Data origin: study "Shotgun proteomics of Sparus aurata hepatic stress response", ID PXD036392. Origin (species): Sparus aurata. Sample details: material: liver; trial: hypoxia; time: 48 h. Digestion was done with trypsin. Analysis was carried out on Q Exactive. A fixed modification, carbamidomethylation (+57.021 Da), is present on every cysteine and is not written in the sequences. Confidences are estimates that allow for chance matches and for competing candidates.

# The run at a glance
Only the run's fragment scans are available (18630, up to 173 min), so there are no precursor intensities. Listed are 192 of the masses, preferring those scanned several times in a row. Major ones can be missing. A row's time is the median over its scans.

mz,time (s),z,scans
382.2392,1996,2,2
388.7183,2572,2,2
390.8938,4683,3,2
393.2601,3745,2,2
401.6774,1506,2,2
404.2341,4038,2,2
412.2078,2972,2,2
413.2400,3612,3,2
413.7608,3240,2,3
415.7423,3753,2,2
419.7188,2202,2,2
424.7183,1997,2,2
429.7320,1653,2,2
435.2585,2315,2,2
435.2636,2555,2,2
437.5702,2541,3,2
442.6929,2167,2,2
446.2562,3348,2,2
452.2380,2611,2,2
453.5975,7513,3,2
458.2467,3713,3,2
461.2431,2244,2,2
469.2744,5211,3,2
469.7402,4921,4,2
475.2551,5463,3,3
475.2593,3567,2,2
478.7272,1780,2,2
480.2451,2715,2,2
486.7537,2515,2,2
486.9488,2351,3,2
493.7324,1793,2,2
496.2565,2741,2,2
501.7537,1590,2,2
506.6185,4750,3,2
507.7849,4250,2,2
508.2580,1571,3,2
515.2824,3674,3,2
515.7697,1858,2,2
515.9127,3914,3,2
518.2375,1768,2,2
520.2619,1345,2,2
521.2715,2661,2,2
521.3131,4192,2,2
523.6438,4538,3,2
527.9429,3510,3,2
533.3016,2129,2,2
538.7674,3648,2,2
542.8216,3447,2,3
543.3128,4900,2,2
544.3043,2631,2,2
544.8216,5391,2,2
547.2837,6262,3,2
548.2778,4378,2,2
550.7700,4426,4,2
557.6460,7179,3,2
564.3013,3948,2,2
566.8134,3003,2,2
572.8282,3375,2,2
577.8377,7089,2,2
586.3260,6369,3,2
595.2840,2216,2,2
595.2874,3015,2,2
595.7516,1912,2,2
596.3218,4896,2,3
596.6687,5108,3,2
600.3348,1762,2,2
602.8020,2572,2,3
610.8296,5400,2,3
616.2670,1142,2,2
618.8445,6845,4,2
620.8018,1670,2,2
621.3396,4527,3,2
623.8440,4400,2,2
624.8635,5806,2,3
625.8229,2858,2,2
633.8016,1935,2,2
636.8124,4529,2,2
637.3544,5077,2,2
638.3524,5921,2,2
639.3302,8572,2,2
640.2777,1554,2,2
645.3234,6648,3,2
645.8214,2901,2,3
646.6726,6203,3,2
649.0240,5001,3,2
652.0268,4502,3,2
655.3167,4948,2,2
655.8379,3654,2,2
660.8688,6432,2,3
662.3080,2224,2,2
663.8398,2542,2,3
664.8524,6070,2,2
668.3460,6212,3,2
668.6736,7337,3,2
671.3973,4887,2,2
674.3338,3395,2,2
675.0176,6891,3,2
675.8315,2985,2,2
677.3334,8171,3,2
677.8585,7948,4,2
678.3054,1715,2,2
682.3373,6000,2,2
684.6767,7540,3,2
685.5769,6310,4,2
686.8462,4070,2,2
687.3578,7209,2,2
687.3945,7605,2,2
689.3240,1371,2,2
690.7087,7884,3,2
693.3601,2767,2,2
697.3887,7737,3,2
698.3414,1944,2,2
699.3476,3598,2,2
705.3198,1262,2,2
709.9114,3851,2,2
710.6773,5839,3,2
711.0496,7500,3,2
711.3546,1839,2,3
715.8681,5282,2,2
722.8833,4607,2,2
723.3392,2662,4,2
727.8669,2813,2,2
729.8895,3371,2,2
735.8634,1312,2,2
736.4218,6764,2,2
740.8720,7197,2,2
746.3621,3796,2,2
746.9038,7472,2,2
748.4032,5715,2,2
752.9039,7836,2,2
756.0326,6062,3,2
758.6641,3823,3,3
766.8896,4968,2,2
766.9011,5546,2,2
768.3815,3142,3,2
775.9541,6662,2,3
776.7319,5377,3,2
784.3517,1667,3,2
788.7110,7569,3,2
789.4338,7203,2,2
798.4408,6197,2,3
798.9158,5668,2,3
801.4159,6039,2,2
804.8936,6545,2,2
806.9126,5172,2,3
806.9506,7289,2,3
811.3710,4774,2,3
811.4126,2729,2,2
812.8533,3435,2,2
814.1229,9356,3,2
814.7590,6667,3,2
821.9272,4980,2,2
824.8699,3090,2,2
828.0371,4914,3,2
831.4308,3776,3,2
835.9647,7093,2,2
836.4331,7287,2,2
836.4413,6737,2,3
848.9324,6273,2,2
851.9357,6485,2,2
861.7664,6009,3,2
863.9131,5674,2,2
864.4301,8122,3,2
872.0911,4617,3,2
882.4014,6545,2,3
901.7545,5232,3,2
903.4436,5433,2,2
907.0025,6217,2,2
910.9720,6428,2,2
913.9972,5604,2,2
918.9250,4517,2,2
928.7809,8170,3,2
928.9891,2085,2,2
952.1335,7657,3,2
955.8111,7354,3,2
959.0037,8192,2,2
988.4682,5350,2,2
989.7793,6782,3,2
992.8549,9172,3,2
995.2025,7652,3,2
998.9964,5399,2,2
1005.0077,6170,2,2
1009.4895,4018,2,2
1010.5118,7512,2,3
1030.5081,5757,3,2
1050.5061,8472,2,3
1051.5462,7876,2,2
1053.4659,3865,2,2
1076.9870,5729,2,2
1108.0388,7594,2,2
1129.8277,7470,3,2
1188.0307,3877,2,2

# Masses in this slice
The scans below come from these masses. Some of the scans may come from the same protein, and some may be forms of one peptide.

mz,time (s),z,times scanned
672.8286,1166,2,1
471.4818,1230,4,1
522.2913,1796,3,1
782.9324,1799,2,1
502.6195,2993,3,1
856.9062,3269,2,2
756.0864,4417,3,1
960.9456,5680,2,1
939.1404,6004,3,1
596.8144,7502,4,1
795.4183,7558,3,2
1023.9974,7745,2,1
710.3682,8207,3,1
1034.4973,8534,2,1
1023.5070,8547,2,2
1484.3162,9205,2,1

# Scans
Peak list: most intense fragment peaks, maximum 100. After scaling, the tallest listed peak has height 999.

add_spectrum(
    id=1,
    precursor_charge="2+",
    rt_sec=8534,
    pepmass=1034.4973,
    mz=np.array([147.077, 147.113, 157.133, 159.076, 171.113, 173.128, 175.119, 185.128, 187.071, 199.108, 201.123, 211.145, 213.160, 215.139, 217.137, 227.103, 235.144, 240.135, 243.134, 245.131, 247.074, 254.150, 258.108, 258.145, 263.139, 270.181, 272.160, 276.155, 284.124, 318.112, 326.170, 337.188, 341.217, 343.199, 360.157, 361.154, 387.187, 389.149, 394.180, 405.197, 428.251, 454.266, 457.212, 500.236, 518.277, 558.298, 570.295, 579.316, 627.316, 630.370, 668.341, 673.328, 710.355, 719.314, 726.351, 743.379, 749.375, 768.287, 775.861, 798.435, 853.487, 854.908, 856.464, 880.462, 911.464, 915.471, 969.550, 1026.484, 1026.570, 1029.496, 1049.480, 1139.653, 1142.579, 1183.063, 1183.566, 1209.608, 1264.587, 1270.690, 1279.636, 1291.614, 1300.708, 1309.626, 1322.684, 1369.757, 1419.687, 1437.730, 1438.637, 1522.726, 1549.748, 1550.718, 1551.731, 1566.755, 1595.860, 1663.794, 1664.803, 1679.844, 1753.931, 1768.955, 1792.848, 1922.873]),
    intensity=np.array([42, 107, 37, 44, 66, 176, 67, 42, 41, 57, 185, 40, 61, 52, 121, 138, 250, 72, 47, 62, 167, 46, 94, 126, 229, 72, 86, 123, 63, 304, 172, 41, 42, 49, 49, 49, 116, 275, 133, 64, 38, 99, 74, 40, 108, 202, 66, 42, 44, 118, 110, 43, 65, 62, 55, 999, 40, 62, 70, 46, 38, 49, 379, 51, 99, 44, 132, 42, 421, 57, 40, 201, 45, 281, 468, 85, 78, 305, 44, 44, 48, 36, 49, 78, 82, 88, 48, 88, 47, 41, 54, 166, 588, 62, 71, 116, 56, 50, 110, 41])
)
Putative peptide: MDAAIEDLNQSLNLLEEK + a sodium ion in place of a proton (+21.982 Da) (site open) (prob. 90%)
Source protein: glutathione transferase (gstt1a, A0A671X715)
Fragment matches:
b3+: 318.11
b4+: 389.15
b2+: 247.07
y13+: 1566.76
y2-H2O+: 258.15
y2+: 276.16
y3-H2O+: 387.19
y14+: 1679.84
b16+: 1792.85
y4+: 518.28
y1+: 147.11
y16++: 911.46
internal DAA: 258.11
a14+: 1522.73
y12+: 1437.73
b15+ M+1: 1664.80
y12-H2O++: 710.36
y3+: 405.20
b7+: 768.29
b15+: 1663.79
b14+ M+1: 1551.73
a4+: 361.15
y11+: 1300.71
y13-NH3+: 1549.75
internal LNL: 341.22
b14+: 1550.72
internal SLNL: 428.25

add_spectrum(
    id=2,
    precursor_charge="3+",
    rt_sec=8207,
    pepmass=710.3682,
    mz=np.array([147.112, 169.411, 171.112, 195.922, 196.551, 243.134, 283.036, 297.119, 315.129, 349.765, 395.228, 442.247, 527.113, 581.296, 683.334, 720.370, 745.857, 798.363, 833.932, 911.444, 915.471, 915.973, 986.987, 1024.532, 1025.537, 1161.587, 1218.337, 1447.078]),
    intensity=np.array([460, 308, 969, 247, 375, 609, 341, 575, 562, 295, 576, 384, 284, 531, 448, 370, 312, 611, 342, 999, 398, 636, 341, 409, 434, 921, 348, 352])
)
Putative peptide: GLEGQEIIQHLIDNSSTFK (prob. 99%)
Source protein: tRNA (adenine(58)-N(1))-methyltransferase non-catalytic subunit TRM6 (TRMT6, A0A671U5F9)
Fragment matches:
y8+: 911.44
b2+: 171.11
y10+: 1161.59
y16++ M+1: 915.97
y7+: 798.36
internal LE: 243.13
y3+: 395.23
internal EGQ-H2O: 297.12
internal EGQ: 315.13
y10++: 581.30
y1+: 147.11
y6+: 683.33
y9+ M+1: 1025.54
y9+: 1024.53
y16++: 915.47

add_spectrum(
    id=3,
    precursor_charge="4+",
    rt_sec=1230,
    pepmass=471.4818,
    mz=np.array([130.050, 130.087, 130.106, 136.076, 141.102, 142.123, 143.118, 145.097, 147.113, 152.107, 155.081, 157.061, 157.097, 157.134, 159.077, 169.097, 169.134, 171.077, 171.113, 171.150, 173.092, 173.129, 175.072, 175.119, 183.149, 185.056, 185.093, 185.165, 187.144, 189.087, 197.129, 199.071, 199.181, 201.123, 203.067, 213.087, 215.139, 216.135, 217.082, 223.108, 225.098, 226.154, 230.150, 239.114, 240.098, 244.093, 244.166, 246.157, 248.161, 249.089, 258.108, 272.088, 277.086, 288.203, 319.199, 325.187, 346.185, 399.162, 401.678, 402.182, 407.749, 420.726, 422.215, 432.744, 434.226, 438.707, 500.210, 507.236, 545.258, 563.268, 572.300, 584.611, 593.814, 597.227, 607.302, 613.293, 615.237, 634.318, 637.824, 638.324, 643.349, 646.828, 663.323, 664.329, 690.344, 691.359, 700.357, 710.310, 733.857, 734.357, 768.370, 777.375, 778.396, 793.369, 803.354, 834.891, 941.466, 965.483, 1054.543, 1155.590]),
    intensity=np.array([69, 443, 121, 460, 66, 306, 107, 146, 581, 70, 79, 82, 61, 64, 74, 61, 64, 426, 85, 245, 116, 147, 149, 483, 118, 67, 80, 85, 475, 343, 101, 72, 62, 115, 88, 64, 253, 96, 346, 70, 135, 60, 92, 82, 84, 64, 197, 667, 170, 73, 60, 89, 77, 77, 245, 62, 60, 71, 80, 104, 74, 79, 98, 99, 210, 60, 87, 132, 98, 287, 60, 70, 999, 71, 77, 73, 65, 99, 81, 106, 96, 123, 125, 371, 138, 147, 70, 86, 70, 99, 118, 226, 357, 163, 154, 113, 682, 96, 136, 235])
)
Putative peptide: ITDSSSHTLYSKEDATK (prob. 99%)
Source protein: Transmembrane p24 trafficking protein 10 (TMED10, A0A671V0H8)
Fragment matches:
y8+: 941.47
y1+: 147.11
a2+: 187.14
immonium Y: 136.08
y1-NH3+: 130.09
y7+: 778.40
y5+: 563.27
b2+: 215.14
y3+: 319.20
y10+: 1155.59
y14++: 777.38
y4+: 434.23
y2+: 248.16
y6+: 691.36
y12++: 690.34
y9+: 1054.54
y11++: 646.83
y14-H2O++: 768.37
y15++: 834.89
y11-H2O++ M+1: 638.32
b2-H2O+: 197.13
y13++ M+1: 734.36
y5-H2O+: 545.26
y2-H2O+: 230.15
b7-H2O+: 710.31
y11-H2O++: 637.82
internal SSSH: 399.16
y13++: 733.86
y6++: 346.19

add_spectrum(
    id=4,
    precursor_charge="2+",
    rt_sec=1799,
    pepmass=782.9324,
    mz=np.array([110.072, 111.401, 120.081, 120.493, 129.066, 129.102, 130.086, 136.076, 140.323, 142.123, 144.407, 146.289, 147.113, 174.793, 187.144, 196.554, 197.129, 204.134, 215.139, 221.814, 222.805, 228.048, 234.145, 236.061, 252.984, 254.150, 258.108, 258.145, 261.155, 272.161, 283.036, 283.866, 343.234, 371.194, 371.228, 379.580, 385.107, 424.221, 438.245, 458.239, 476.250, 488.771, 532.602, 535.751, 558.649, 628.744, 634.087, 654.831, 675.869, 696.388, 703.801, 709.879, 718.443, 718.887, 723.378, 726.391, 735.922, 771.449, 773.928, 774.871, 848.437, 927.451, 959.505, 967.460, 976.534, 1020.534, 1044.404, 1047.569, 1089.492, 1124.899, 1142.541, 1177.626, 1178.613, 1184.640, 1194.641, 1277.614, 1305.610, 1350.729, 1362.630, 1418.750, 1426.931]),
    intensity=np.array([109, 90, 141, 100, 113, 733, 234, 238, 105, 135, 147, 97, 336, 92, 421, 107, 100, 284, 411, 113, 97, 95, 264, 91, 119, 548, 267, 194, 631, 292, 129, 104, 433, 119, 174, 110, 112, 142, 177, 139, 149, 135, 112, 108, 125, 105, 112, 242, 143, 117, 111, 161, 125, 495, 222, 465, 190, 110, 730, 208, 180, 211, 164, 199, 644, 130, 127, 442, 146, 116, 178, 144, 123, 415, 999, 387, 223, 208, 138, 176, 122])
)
Putative peptide: LTGVFAPRPSTGPHK (prob. 99%)
Source protein: 40S ribosomal protein S4 (RPS4Y2, A0A671VF40)
Fragment matches:
y11+: 1194.64
y1-H2O+: 129.10
precursor-H2O++: 773.93
y9+: 976.53
b3-H2O+: 254.15
y14++: 726.39
y10+: 1047.57
a4+: 343.23
a2+: 187.14
b12+: 1184.64
b2+: 215.14
y1+: 147.11
b3+: 272.16
y1-NH3+: 130.09
y7+: 723.38
y13+: 1350.73
internal TGV: 258.15
y4+: 438.25
b14+: 1418.75
b4+: 371.23
y9-NH3+: 959.51
b14++: 709.88
y13++: 675.87
immonium F: 120.08
y9++: 488.77
immonium H: 110.07
b2-H2O+: 197.13
Likely also present: AGELIDRGDNTYGGK, charge 2, m/z 783.38; its peaks: b2+ 129.07, y2+ 204.13, b3+ 258.11, y3+ 261.16, b4+ 371.19, y4+ 424.22, b9+ 927.45, y9+ 967.46, b11+ 1142.54, b12+ 1305.61, b13+ 1362.63

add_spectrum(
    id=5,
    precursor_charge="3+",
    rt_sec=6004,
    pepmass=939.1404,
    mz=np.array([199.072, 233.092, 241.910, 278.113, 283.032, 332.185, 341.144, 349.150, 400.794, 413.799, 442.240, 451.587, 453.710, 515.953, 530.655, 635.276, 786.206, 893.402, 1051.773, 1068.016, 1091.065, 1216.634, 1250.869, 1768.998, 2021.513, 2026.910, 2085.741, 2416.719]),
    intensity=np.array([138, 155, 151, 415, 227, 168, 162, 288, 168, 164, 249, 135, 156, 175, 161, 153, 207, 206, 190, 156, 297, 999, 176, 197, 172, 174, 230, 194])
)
Putative peptide: YNAANTPNELQQAALPLLSNEQCKK (prob. 60%); alternatively something else (prob. 40%)
Source protein: chymotrypsin (Q4QY74), if the peptide is right
Fragment matches:
y10+: 1216.63
b2+: 278.11
y19++: 1091.07
b3+: 349.15
internal PNE: 341.14
b6+: 635.28

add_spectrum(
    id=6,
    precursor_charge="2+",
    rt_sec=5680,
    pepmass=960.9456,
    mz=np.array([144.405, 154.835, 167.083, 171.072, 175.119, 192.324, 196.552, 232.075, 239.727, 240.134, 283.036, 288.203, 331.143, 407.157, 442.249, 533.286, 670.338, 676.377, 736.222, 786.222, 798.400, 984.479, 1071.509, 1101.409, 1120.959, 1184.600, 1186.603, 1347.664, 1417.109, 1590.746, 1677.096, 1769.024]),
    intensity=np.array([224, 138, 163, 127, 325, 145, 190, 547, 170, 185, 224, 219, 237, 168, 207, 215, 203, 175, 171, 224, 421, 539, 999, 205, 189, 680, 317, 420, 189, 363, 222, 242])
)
Putative peptide: ACVNEYLSWQHMNLR (prob. 99%)
Source protein: glutathione transferase (gstt1a, A0A671X715)
Fragment matches:
y8+: 1071.51
y9+: 1184.60
b2+: 232.08
y7+: 984.48
y6+: 798.40
y10+: 1347.66
y12+: 1590.75
y1+: 175.12
b3+: 331.14
y2+: 288.20
y4+: 533.29
y5+: 670.34
internal NEY: 407.16

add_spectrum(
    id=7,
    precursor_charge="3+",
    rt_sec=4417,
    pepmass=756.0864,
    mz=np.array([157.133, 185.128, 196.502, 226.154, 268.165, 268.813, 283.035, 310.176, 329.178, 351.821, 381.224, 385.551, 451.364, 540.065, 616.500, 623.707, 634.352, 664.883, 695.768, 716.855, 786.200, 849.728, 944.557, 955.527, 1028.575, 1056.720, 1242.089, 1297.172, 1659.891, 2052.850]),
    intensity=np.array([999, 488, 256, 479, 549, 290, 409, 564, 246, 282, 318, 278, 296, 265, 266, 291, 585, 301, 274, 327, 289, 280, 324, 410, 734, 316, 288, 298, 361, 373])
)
Putative peptide: ALTAGSQIAEAPKPPVTPGAVYK (prob. 60%); alternatively something else (prob. 40%)
Source protein: NADH dehydrogenase [ubiquinone] 1 alpha subcomplex subunit 7 (NDUFA7, A0A671UP13), if the peptide is right
Fragment matches:
a2+: 157.13
y10+: 1028.58
y6+: 634.35
y2+: 310.18
b3-H2O+: 268.17
b2+: 185.13
y19++: 955.53

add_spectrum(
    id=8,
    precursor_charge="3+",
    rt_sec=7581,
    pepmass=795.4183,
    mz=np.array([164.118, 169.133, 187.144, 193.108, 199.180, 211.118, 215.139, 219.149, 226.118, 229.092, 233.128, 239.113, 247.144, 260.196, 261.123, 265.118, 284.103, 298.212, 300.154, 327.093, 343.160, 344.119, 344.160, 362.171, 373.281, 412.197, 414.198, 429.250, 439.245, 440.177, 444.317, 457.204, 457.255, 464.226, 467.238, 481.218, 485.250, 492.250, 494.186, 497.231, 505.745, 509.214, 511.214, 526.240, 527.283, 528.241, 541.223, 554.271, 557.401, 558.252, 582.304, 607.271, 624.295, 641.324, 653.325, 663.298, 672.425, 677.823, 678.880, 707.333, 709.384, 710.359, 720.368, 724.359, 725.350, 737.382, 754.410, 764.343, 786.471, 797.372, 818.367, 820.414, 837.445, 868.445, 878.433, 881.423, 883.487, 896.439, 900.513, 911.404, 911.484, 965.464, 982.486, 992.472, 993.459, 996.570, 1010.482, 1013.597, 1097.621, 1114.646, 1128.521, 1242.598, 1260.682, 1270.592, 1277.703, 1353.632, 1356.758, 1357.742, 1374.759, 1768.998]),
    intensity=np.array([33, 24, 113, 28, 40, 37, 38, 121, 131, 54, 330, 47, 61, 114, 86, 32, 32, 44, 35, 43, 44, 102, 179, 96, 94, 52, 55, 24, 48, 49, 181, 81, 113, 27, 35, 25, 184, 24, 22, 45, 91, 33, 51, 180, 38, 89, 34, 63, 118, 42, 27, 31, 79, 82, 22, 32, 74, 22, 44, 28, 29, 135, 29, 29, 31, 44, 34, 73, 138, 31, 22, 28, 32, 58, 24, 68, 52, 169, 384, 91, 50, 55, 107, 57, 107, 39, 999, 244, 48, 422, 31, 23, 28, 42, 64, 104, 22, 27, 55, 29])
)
Putative peptide: VFTHPQWNPYTINNDIALIK (prob. 99%)
Source protein: chymotrypsin (Q4QY74)
Fragment matches:
b8+: 1010.48
y10+: 1114.65
y8+: 900.51
internal PY-CO: 233.13
y9+: 1013.60
b4+: 485.25
y4+: 444.32
internal PQWN: 526.24
internal PYT-H2O: 344.16
b7+: 896.44
y7+: 786.47
b6+: 710.36
internal PQ: 226.12
a2+: 219.15
y5+: 557.40
y2+: 260.20
a4+: 457.26
y3++: 187.14
b8-NH3+: 993.46
a8+: 982.49
b11-H2O+: 1353.63
internal NND: 344.12
internal PYT: 362.17
y3+: 373.28
b8++: 505.75
internal PY: 261.12
internal INND: 457.20
y6+: 672.43
y11+: 1277.70
b9++: 554.27
b2+: 247.14
a7+: 868.45
b8-H2O+: 992.47
internal NDIA: 414.20
y12+: 1374.76
internal NN: 229.09
y8-NH3+: 883.49
internal PQW: 412.20
y10-NH3+: 1097.62
internal TH: 239.11
b8-NH3++: 497.23
y12-H2O++: 678.88
internal NDI: 343.16
internal IAL: 298.21
b10+: 1270.59
y9-NH3+: 996.57
internal TI: 215.14
internal TH-CO: 211.12
internal DIA: 300.15
b4-H2O+: 467.24
internal YT: 265.12
y11-NH3+: 1260.68
internal THPQ: 464.23
b5+: 582.30
y12-NH3+: 1357.74
b7-H2O+: 878.43
a10+: 1242.60
y12-H2O+: 1356.76

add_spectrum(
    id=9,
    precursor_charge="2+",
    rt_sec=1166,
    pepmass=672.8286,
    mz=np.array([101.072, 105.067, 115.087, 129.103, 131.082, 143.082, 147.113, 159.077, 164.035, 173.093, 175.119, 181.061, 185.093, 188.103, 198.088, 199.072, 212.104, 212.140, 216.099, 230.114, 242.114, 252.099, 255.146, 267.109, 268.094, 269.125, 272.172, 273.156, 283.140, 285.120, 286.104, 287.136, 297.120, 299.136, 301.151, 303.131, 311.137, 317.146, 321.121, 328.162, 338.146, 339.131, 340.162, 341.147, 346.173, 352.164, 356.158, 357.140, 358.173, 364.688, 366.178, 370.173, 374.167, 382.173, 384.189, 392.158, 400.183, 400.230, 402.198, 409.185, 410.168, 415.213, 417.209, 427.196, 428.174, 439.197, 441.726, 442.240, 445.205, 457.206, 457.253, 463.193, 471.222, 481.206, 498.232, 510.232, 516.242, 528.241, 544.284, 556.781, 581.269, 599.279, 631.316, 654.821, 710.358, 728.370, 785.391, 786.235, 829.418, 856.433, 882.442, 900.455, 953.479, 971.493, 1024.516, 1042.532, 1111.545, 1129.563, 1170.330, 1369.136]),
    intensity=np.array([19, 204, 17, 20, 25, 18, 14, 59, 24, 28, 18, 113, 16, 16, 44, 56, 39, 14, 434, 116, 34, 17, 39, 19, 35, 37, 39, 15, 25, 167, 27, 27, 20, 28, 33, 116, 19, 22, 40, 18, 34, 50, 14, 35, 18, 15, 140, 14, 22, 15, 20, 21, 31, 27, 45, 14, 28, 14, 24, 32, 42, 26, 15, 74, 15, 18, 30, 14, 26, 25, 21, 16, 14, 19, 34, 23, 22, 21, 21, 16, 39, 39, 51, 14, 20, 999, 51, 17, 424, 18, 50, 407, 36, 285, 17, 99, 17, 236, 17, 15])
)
Putative peptide: SQSAAATPSSGGAPR (prob. 99%)
Source protein: ADRM1 26S proteasome ubiquitin receptor (ADRM1, A0A671Z1G5)
Fragment matches:
y8+: 728.37
b2+: 216.10
y9+: 829.42
y10+: 900.46
y11+: 971.49
y13+: 1129.56
b3-H2O+: 285.12
b4-H2O+: 356.16
internal SAA: 230.11
b3+: 303.13
y12+: 1042.53
b5-H2O+: 427.20
internal SA: 159.08
b2-NH3+: 199.07
y7+: 631.32
y10-H2O+: 882.44
b2-H2O+: 198.09
internal SAA-H2O: 212.10
y2-NH3+: 255.15
y2+: 272.17
b7-H2O+: 599.28
internal QSA-H2O: 269.13
y11-H2O+: 953.48
b6-H2O+: 498.23
internal SAAA: 301.15
b4+: 374.17
y10-H2O++: 441.73
internal AT: 173.09
internal QSA: 287.14
b3-NH3+: 286.10
b5+: 445.21
y9++: 415.21
internal GGAP: 283.14
internal SA-CO: 131.08
internal PSSGGA: 457.21
b6+: 516.24
internal QSAA: 358.17
y6+: 544.28
y5+: 457.25
y8-H2O+: 710.36
immonium Q: 101.07
y1+: 175.12
internal AA: 143.08
a4+: 346.17
internal AA-CO: 115.09
y13-H2O+: 1111.55
y12-H2O+: 1024.52
a2+: 188.10
internal PS: 185.09
b5-NH3+: 428.17
a5+: 417.21
y8++: 364.69
b4-NH3+: 357.14
y4+: 400.23

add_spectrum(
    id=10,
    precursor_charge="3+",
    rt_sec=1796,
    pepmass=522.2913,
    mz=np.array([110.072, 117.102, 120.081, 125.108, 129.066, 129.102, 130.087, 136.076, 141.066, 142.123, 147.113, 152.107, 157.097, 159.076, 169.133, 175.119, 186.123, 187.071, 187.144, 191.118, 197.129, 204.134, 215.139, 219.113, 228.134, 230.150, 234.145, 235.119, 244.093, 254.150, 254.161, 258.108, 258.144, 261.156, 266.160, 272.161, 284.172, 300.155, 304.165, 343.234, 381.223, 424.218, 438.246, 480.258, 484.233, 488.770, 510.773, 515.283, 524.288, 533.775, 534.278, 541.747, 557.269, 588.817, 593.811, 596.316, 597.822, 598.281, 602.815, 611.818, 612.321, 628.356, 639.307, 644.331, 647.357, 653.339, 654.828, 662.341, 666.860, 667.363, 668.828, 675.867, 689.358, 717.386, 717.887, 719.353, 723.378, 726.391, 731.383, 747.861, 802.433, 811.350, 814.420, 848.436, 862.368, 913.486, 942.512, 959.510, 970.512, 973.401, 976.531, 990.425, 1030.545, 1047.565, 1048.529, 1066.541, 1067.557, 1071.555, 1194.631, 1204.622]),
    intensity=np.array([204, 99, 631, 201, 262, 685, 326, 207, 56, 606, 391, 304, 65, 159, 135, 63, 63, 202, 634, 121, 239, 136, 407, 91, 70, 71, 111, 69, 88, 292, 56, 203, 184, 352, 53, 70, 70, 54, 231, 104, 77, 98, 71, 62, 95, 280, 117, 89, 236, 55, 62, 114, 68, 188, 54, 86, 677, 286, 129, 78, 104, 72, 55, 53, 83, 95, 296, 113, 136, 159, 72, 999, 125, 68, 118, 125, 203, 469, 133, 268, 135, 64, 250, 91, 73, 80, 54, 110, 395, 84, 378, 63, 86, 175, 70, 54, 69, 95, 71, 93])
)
Same neutral mass as scan 4, in a different charge state and at about the same time. Recurring here: that scan's y4+, y7+, y9+, y9++, y10+, y11+, y13++ and y14++.
Putative peptide: LTGVFAPRPSTGPHK (prob. 99%)
Source protein: 40S ribosomal protein S4 (RPS4Y2, A0A671VF40)
Fragment matches:
y13++: 675.87
y1-H2O+: 129.10
y11++: 597.82
a2+: 187.14
immonium F: 120.08
y14++: 726.39
b2+: 215.14
y1+: 147.11
y9+: 976.53
y1-NH3+: 130.09
b3-H2O+: 254.15
y9++: 488.77
b2-H2O+: 197.13
y10++: 524.29
internal GVF: 304.17
immonium H: 110.07
y7+: 723.38
y11-H2O++: 588.82
internal TGV: 258.14
y10+: 1047.57
y13-H2O++ M+1: 667.36
internal TG: 159.08
y13-H2O++: 666.86
y3++: 191.12
y14-H2O++ M+1: 717.89
y9-NH3+: 959.51
internal FA: 219.11
y10-H2O++: 515.28
internal PRPSTG: 596.32
y10-NH3+: 1030.55
y12++: 647.36
y3+: 381.22
y11+: 1194.63
y4+: 438.25
y2+: 284.17
b3+: 272.16
internal PH: 235.12
y14-H2O++: 717.39
internal GV: 157.10
y9-NH3++: 480.26
internal TG-H2O: 141.07
internal PR: 254.16
y2-H2O+: 266.16
Likely also present: AGELIDRGDNTYGGK, charge 3, m/z 522.59; its peaks: b2+ 129.07, y2+ 204.13, b3+ 258.11, y3+ 261.16, y4+ 424.22, y6+ 639.31

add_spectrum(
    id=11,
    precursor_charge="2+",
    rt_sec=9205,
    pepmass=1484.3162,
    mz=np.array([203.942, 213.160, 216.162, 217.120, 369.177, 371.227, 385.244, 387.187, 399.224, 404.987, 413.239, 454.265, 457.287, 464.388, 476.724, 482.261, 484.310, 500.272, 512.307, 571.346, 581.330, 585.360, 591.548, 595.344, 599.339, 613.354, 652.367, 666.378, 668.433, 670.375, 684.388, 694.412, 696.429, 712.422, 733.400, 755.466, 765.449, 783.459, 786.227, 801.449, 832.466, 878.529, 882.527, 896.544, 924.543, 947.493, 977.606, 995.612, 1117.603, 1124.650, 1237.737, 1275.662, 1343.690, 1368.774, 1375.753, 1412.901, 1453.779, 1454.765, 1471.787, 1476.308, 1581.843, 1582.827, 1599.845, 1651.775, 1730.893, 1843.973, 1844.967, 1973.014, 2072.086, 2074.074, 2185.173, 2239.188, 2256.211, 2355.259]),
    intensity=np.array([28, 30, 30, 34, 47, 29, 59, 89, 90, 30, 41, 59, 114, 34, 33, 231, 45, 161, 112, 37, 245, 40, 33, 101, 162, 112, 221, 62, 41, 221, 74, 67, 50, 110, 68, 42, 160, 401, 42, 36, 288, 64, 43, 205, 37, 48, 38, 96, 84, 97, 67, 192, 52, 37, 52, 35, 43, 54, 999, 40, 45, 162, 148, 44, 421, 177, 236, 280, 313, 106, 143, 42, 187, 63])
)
Putative peptide: ISLADLVAIVEIMQPVGTGLDVFEGRPK (prob. 99%)
Source protein: glutathione transferase (gstt1a, A0A671X715)
Fragment matches:
y14+: 1471.79
y16+: 1730.89
b8+: 783.46
y19+: 2072.09
y7+: 832.47
y18+: 1973.01
y17+ M+1: 1844.97
b5-H2O+: 482.26
b9+: 896.54
y12+: 1275.66
y21+: 2256.21
y17+: 1843.97
y15-NH3+: 1582.83
b5+: 500.27
b8-H2O+: 765.45
y15+: 1599.85
y20+: 2185.17
y4+: 457.29
b6+: 613.35
b7+: 712.42
b6-H2O+: 595.34
b11+: 1124.65
b10+: 995.61
internal ADLV: 399.22
internal SLAD: 387.19
y10+: 1117.60
y6+: 733.40
b7-H2O+: 694.41
b12+: 1237.74
b9-H2O+: 878.53
y22+: 2355.26
b4+: 385.24
y14-NH3+: 1454.77
y26-NH3++: 1375.75
y8+: 947.49
y15-H2O+: 1581.84
y14-H2O+: 1453.78
a8+: 755.47
y21-NH3+: 2239.19
internal LADL: 413.24
a6+: 585.36
b10-H2O+: 977.61
b13+: 1368.77
internal LV: 213.16

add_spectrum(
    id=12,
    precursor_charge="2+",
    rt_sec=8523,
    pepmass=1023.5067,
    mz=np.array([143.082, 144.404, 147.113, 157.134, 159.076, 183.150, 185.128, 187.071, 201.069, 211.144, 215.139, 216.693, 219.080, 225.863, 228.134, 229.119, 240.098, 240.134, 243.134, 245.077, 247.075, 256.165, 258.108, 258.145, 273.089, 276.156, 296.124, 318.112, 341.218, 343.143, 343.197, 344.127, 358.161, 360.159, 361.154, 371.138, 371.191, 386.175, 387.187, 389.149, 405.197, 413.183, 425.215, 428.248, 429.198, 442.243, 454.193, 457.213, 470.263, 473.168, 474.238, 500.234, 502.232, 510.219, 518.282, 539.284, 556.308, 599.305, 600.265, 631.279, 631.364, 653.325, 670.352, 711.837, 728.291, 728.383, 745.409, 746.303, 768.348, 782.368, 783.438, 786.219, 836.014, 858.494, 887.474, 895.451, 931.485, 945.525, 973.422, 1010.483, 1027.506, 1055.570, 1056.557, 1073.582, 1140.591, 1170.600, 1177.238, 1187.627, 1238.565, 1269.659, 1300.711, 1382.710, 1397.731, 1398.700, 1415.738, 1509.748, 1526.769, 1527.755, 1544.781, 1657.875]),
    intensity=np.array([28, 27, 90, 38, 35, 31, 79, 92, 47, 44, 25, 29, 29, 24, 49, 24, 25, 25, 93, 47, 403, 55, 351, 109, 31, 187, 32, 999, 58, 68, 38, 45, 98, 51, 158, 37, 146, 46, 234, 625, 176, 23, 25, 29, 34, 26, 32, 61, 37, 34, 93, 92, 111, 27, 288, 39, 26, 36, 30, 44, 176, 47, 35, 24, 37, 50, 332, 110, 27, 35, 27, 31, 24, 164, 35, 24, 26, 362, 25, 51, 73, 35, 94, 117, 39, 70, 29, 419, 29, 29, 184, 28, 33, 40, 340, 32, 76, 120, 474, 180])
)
Against scan 1, the neutral mass is about 21.98 Da lighter. Recurring here: scan 1's b2+, b3+, b4+, y1+, y2+, y3+, y4+ and y11+. Moved by the same mass: scan 1's b7+ to 746.30, y12+ to 1415.74, y13+ to 1544.78, y14+ to 1657.88.
Putative peptide: MDAAIEDLNQSLNLLEEK (prob. 99%)
Source protein: glutathione transferase (gstt1a, A0A671X715)
Fragment matches:
b3+: 318.11
b4+: 389.15
y13+: 1544.78
y10+: 1187.63
b2+: 247.08
y8+: 945.53
internal DAA: 258.11
y12+: 1415.74
y6+: 745.41
y4+: 518.28
y3-H2O+: 387.19
y2+: 276.16
y11+: 1300.71
y14+: 1657.88
y3+: 405.20
y5+: 631.36
y7+: 858.49
a4+: 361.15
internal DAAI: 371.19
y13-NH3+: 1527.76
y9+: 1073.58
b5+: 502.23
b7+: 746.30
y2-H2O+: 258.15
internal IED: 358.16
y9-NH3+: 1056.56
a5+: 474.24
internal IE: 243.13
internal DA: 187.07
y1+: 147.11
internal AI: 185.13
y13-H2O+: 1526.77
y10-NH3+: 1170.60
internal LNL: 341.22
internal AAI: 256.17
y6-NH3+: 728.38
internal LN: 228.13
internal ED: 245.08
b6+: 631.28
y12-NH3+: 1398.70
internal AI-CO: 157.13
b4-H2O+: 371.14
b7-H2O+: 728.29
internal NLLE: 470.26
y9-H2O+: 1055.57
internal DA-CO: 159.08
internal AIED: 429.20
y12-H2O+: 1397.73
internal SLNL: 428.25
a2+: 219.08
internal AA: 143.08
internal IE-CO: 215.14
b9+: 973.42
internal DL: 229.12

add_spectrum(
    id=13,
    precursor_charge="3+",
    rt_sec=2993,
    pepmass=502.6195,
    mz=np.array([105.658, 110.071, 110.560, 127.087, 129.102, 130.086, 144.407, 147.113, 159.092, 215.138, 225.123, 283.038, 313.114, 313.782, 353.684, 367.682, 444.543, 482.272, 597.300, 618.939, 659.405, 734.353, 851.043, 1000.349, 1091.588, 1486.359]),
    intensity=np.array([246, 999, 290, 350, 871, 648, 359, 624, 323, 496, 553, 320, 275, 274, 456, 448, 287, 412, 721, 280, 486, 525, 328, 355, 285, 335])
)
Putative peptide: IRPDDHITIQGLK (prob. 90%)
Source protein: Aconitate hydratase, mitochondrial (ACO2, A0A671U1I2)
Fragment matches:
immonium H: 110.07
y1-H2O+: 129.10
b5+: 597.30
y1-NH3+: 130.09
y1+: 147.11
b6+: 734.35
internal IT: 215.14
y6+: 659.41
b6++: 367.68
b4+: 482.27
b2-NH3++: 127.09

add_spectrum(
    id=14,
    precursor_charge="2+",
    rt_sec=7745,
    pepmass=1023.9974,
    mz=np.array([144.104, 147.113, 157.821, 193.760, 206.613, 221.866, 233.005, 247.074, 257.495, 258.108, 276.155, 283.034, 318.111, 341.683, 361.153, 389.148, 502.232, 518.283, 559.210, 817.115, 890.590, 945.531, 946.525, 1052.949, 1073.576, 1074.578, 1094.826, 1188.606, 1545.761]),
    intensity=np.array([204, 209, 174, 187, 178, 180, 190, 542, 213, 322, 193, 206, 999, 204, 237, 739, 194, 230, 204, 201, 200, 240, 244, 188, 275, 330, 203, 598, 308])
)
Compared with scan 12, the neutral mass is about 0.98 Da heavier. Recurring here: that scan's b3+, b4+, b5+, y1+, y2+, y4+, y8+ and y9+. Moved by the same mass: scan 12's y10+ to 1188.61, y13+ to 1545.76.
Putative peptide: MDAAIEDLN[+0.9840]QSLNLLEEK (prob. 90%)
Source protein: glutathione transferase (gstt1a, A0A671X715)
Fragment matches:
b3+: 318.11
b4+: 389.15
y10+: 1188.61
b2+: 247.07
y9+ M+1: 1074.58
internal DAA: 258.11
y13+: 1545.76
y9+: 1073.58
y8+: 945.53
a4+: 361.15
y4+: 518.28
y1+: 147.11
b5+: 502.23
y2+: 276.16

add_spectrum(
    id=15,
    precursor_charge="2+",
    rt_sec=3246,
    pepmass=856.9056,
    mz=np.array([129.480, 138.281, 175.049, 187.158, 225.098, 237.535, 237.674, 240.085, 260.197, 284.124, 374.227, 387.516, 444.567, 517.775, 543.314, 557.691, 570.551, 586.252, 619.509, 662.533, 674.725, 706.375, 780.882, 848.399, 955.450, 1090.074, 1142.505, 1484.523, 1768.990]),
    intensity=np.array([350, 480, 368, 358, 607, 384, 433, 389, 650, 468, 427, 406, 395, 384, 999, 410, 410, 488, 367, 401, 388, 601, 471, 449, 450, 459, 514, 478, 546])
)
Putative peptide: HSSSVADHWYPADLK (prob. 90%)
Source protein: glutathione transferase (gstt1a, A0A671X715)
Fragment matches:
y5+: 543.31
y2+: 260.20
b2+: 225.10
y6+: 706.38
internal PAD: 284.12
precursor-NH3++: 848.40

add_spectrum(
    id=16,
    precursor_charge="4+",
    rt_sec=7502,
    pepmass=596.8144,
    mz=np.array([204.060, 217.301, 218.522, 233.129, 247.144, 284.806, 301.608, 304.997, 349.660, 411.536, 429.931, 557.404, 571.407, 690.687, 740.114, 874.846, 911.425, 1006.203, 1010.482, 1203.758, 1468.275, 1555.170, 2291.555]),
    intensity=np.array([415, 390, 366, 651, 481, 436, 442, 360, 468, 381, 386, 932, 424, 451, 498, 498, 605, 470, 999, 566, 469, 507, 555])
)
The same neutral mass as scan 8, in a different charge state. Recurring here: scan 8's b2+, b8+ and y5+.
Putative peptide: VFTHPQWNPYTINNDIALIK (prob. 60%); alternatively something else (prob. 40%)
Source protein: chymotrypsin (Q4QY74), if the peptide is right
Fragment matches:
b8+: 1010.48
y5+: 557.40
b2+: 247.14

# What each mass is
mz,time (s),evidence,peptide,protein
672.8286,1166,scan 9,SQSAAATPSSGGAPR,ADRM1
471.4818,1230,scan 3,ITDSSSHTLYSKEDATK,TMED10
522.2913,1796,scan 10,LTGVFAPRPSTGPHK,RPS4Y2
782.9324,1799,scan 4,LTGVFAPRPSTGPHK,RPS4Y2
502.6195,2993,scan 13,IRPDDHITIQGLK,ACO2
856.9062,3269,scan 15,HSSSVADHWYPADLK,gstt1a
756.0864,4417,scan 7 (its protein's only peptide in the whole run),ALTAGSQIAEAPKPPVTPGAVYK (uncertain),"NDUFA7, if the peptide is right (rests on one peptide)"
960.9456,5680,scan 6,ACVNEYLSWQHMNLR,gstt1a
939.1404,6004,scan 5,YNAANTPNELQQAALPLLSNEQCKK (uncertain),"chymotrypsin (Q4QY74), if the peptide is right"
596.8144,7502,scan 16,VFTHPQWNPYTINNDIALIK (uncertain),"chymotrypsin (Q4QY74), if the peptide is right"
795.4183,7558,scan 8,VFTHPQWNPYTINNDIALIK,chymotrypsin (Q4QY74)
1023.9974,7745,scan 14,MDAAIEDLN[+0.9840]QSLNLLEEK,gstt1a
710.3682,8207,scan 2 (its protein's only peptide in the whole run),GLEGQEIIQHLIDNSSTFK,TRMT6 (rests on one peptide)
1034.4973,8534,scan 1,MDAAIEDLNQSLNLLEEK with a sodium ion in place of a proton (+21.982 Da); the site is not settled,gstt1a
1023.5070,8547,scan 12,MDAAIEDLNQSLNLLEEK,gstt1a
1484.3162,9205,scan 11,ISLADLVAIVEIMQPVGTGLDVFEGRPK,gstt1a

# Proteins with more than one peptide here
- Scans 1, 6, 11, 12, 14 and 15: 4 peptides of glutathione transferase (gstt1a, A0A671X715). These scans cover residues 116-130, 133-147, 173-190 and 203-230 of its 282 residues.